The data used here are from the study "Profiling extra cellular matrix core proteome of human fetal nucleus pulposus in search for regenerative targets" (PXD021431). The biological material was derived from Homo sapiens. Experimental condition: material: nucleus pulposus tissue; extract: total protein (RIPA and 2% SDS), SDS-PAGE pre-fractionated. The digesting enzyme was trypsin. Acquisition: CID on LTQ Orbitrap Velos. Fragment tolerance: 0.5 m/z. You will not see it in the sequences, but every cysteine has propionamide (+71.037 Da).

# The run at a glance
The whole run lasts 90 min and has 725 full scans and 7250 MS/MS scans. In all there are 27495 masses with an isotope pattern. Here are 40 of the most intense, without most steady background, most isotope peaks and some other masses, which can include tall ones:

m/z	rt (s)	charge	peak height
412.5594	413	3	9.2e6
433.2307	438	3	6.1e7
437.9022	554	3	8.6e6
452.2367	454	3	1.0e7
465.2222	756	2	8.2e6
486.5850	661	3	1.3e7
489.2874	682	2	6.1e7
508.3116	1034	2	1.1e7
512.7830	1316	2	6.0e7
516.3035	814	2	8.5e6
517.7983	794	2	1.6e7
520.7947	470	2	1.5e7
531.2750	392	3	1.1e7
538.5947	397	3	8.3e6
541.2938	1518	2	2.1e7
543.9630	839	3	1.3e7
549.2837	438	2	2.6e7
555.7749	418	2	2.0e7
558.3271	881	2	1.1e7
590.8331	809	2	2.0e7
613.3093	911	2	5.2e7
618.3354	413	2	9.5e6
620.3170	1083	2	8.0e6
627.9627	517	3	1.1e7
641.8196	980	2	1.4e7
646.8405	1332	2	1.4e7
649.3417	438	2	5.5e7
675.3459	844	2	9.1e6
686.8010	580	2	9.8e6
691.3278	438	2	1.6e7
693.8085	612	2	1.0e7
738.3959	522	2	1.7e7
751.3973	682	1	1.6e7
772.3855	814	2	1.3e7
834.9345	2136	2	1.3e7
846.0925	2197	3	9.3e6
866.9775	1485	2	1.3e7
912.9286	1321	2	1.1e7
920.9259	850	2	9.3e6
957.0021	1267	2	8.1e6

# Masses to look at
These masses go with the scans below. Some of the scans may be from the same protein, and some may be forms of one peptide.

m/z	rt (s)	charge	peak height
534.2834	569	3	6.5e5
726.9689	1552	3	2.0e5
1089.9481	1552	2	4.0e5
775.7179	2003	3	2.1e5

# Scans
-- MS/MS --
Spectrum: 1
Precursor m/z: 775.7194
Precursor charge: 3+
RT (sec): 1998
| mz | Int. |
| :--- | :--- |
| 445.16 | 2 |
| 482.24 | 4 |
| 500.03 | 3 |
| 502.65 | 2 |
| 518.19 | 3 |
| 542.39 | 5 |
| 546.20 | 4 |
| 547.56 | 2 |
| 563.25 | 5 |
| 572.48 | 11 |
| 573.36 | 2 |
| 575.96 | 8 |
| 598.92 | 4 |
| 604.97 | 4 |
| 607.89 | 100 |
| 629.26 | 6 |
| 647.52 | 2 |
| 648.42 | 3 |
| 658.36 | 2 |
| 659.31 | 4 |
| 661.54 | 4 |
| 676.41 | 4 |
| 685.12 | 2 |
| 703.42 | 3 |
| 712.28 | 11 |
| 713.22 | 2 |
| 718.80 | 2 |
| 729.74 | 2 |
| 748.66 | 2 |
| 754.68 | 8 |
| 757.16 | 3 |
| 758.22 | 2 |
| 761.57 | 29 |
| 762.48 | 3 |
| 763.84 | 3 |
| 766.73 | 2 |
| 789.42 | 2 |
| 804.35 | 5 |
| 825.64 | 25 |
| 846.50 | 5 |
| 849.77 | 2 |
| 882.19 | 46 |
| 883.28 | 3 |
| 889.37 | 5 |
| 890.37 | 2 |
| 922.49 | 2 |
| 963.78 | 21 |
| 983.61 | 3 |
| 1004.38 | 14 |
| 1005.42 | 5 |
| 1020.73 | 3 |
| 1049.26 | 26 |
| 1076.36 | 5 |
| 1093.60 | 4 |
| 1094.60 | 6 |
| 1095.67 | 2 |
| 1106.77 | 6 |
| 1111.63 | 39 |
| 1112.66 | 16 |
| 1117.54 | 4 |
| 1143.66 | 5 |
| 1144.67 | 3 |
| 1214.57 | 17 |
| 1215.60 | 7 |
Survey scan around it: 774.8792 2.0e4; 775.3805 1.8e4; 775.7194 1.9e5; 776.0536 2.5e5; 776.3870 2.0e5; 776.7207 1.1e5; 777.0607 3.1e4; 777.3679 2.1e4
Peak identities:
712.28 → y11^2
563.25 → b5
676.41 → b6
804.35 → b7
1111.63 → b10
604.97 → b11^2
661.54 → b12^2
659.31 → b6-17
1112.66 → b10 M+1
Possible identities:
  LDGNYLKPPIPLDLM[Oxidation]MCFR picked at isotope +2 0.20
  LDGNYLKPPIPLDLMM[Oxidation]CFR picked at isotope +2 0.15
Source protein: Prolargin (PRELP, P51888), if the peptide is right

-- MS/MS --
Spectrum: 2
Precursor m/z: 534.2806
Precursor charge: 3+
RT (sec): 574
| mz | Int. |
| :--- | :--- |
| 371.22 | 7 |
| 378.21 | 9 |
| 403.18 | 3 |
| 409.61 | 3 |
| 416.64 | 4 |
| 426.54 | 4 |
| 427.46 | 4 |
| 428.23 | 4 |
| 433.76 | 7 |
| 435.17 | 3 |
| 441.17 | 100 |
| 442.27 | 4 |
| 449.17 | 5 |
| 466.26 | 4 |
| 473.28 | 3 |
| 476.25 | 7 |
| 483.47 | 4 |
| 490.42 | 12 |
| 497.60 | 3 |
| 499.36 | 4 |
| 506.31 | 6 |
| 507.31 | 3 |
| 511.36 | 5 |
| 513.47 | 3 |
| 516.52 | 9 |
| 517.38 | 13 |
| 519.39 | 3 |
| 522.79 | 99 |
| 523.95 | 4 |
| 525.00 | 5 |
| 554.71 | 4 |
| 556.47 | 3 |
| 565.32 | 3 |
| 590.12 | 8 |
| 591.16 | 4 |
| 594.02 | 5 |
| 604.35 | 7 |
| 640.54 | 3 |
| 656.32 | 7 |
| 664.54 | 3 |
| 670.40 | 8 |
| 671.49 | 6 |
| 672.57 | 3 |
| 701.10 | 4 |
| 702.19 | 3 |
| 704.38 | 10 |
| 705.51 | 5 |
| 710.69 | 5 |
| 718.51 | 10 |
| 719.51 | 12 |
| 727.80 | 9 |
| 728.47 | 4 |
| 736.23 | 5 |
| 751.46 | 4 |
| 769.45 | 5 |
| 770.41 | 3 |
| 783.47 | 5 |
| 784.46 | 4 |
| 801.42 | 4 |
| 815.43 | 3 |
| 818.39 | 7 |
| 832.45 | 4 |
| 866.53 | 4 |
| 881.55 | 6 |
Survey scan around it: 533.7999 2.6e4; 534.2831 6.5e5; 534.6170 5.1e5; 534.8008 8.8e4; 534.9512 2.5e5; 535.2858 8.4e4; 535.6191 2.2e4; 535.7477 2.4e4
Peak identities:
403.18 → y3
604.35 → y5
718.51 → y6
832.45 → y7
769.45 → b6
727.80 → b12^2
490.42 → y4 or b8-18^2
770.41 → b6 M+1
Possible identities:
  LEHLYLNNNSIE[Methyl]K 0.70
  LE[Methyl]HLYLNNNSIEK 0.15
Source protein: Prolargin (PRELP, P51888)

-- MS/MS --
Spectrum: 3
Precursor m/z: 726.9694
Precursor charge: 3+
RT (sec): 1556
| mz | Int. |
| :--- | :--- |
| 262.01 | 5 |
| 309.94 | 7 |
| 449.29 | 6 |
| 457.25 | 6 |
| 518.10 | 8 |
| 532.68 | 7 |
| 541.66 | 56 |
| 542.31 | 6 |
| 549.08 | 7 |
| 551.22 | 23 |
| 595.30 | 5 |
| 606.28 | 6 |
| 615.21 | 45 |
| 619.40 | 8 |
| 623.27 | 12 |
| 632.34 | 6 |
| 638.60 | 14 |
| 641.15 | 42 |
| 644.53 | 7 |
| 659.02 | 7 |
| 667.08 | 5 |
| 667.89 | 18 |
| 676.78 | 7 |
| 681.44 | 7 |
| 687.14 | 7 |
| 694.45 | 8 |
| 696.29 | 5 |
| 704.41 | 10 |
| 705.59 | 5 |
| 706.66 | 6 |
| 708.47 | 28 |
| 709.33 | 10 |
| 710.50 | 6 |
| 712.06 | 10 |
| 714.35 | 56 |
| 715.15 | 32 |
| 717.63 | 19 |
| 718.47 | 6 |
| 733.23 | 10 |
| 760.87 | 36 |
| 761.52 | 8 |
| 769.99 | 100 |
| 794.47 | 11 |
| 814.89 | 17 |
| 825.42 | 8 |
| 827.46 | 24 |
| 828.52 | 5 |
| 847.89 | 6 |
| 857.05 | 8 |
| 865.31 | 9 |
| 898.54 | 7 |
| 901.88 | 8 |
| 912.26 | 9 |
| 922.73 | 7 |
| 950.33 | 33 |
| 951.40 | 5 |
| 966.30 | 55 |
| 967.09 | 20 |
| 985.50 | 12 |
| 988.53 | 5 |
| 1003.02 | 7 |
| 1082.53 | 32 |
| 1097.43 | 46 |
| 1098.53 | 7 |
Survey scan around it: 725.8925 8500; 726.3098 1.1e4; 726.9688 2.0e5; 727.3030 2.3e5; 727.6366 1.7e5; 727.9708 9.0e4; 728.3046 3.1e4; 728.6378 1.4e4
Peak identities:
551.22 → y4
714.35 → y5
827.46 → y6
898.54 → y7
985.50 → y8
1082.53 → y9
541.66 → y9^2
615.21 → y10^2
769.99 → y13^2
857.05 → y14^2
950.33 → b7
1097.43 → b8
676.78 → b11^2
733.23 → b12^2
814.89 → b13^2
901.88 → b14^2
1003.02 → b16^2
696.29 → y5-18
760.87 → y13-18^2
847.89 → y14-18^2
623.27 → b4-18
632.34 → b10-18^2
667.89 → b11-18^2
641.15 → b4 or b10^2
828.52 → y6 M+1
951.40 → b7 M+1
1098.53 → b8 M+1
Possible identities:
  ECYCPPDFPSALYCDSR 0.99
Source protein: Prolargin (PRELP, P51888)

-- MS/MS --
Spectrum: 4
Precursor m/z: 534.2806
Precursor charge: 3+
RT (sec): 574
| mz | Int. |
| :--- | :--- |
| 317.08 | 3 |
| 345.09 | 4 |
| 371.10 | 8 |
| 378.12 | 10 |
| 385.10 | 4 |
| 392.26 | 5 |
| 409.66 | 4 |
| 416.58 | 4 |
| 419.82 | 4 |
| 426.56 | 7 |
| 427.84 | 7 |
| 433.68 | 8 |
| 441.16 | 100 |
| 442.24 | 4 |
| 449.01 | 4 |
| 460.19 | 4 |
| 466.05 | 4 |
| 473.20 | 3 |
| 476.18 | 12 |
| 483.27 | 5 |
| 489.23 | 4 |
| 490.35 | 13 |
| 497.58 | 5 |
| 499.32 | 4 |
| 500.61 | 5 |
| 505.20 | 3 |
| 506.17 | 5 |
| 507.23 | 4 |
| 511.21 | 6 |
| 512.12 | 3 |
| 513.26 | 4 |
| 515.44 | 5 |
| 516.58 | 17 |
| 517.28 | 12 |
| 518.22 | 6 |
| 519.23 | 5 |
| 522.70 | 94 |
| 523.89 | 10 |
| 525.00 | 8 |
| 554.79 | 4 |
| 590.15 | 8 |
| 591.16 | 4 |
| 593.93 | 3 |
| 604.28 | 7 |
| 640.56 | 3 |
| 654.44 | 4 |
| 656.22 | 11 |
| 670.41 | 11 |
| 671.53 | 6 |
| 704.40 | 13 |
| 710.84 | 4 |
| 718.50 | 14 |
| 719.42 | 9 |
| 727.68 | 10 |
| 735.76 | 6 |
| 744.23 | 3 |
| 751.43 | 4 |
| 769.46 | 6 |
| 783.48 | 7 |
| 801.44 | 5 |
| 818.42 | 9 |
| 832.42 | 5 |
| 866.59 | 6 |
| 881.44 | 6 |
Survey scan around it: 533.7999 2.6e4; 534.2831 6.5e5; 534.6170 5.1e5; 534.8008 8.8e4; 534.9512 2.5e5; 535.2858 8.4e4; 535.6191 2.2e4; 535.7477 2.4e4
Peak identities:
476.18 → y4
704.40 → y6
818.42 → y7
670.41 → b5
783.48 → b6
392.26 → b6^2
671.53 → b5 M+1
Possible identities:
  LE[Methyl]HLYLNNNSIEK 0.55
  LEHLYLNNNSIE[Methyl]K 0.30
Source protein: Prolargin (PRELP, P51888)

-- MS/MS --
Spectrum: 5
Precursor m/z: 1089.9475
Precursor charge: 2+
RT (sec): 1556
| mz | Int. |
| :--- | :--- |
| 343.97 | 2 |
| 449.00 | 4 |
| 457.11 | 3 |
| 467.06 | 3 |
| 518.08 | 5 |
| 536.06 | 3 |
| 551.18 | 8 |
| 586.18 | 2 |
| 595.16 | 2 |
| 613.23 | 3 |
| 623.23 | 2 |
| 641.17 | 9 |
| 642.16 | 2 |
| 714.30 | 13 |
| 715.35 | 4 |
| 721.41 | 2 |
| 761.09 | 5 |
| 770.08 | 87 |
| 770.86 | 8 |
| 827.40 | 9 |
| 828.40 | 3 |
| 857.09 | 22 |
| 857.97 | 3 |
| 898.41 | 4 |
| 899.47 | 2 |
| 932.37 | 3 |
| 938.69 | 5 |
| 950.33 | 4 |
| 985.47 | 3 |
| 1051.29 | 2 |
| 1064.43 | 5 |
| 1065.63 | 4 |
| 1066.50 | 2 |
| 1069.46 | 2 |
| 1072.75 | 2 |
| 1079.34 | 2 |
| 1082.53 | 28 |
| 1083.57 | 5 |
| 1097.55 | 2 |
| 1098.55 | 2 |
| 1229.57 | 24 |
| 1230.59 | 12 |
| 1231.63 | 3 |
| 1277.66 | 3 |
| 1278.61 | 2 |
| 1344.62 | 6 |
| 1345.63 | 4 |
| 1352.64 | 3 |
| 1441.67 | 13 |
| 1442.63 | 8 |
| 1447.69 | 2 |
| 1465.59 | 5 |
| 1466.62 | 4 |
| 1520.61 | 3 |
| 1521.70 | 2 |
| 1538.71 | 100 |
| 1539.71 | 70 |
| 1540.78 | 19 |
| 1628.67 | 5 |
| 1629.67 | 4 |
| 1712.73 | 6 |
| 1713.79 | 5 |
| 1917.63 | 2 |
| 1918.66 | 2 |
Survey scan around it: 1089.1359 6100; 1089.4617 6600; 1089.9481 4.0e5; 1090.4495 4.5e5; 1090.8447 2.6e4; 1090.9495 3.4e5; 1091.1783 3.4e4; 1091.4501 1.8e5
The same neutral mass as scan 3, in a different charge state and at about the same time. Recurring here: that scan's y4, y5, y6, y7, y8, y9, y13^2 and y14^2.
Peak identities:
551.18 → y4
714.30 → y5
827.40 → y6
898.41 → y7
985.47 → y8
1082.53 → y9
1229.57 → y10
1344.62 → y11
1441.67 → y12
1538.71 → y13
770.08 → y13^2
1712.73 → y14
857.09 → y14^2
467.06 → b3
641.17 → b4
950.33 → b7
1352.64 → b11
1465.59 → b12
1628.67 → b13
1917.63 → b15
1064.43 → y9-18
1520.61 → y13-18
623.23 → b4-18
932.37 → b7-18
1079.34 → b8-18
1447.69 → b12-18
613.23 → a4
642.16 → b4 M+1
715.35 → y5 M+1
828.40 → y6 M+1
899.47 → y7 M+1
1065.63 → y9-18 M+1
1083.57 → y9 M+1
1230.59 → y10 M+1
1345.63 → y11 M+1
1442.63 → y12 M+1
1466.62 → b12 M+1
1539.71 → y13 M+1
1629.67 → b13 M+1
1713.79 → y14 M+1
1918.66 → b15 M+1
Possible identities:
  ECYCPPDFPSALYCDSR 0.99
Source protein: Prolargin (PRELP, P51888)

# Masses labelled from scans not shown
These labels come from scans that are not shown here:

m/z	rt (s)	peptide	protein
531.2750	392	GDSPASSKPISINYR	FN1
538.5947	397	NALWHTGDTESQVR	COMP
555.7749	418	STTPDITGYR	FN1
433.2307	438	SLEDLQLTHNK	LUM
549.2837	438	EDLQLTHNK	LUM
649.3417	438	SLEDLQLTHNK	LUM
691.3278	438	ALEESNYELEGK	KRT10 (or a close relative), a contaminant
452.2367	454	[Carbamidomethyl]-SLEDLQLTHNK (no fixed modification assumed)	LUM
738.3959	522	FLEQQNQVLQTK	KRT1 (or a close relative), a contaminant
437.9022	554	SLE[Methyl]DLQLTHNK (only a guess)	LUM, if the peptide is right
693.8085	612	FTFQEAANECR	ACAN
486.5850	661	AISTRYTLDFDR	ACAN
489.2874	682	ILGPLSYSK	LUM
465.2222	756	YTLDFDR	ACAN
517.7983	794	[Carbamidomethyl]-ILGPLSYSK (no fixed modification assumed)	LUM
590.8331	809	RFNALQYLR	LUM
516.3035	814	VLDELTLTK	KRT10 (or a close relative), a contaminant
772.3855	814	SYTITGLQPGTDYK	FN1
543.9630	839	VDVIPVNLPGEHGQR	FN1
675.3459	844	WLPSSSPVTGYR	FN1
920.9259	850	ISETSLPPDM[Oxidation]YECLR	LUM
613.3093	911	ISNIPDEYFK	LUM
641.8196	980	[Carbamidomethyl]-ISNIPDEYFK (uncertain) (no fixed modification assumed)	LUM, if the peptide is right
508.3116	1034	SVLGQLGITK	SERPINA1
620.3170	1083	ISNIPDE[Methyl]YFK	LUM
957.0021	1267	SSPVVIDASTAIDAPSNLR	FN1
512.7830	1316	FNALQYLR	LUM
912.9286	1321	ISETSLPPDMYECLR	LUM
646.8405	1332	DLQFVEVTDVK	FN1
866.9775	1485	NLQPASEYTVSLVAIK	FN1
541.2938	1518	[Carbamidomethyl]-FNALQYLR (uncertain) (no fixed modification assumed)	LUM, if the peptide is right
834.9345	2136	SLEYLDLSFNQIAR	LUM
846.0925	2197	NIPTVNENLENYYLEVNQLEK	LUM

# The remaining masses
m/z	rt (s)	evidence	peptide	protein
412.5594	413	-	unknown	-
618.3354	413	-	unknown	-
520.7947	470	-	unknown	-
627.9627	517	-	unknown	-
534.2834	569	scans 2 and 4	LEHLYLNNNSIE[Methyl]K (site uncertain)	PRELP
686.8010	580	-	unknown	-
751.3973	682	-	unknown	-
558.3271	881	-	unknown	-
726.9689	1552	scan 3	ECYCPPDFPSALYCDSR	PRELP
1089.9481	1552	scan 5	ECYCPPDFPSALYCDSR	PRELP
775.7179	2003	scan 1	LDGNYLKPPIPLDLM[Oxidation]MCFR picked at isotope +2 (only a guess)	PRELP, if the peptide is right

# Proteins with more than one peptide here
- Scans 2, 3, 4 and 5: 2 peptides of Prolargin (PRELP, P51888). These scans cover residues 76-92 and 313-325 of its 382 residues. Scan 1 may belong here too.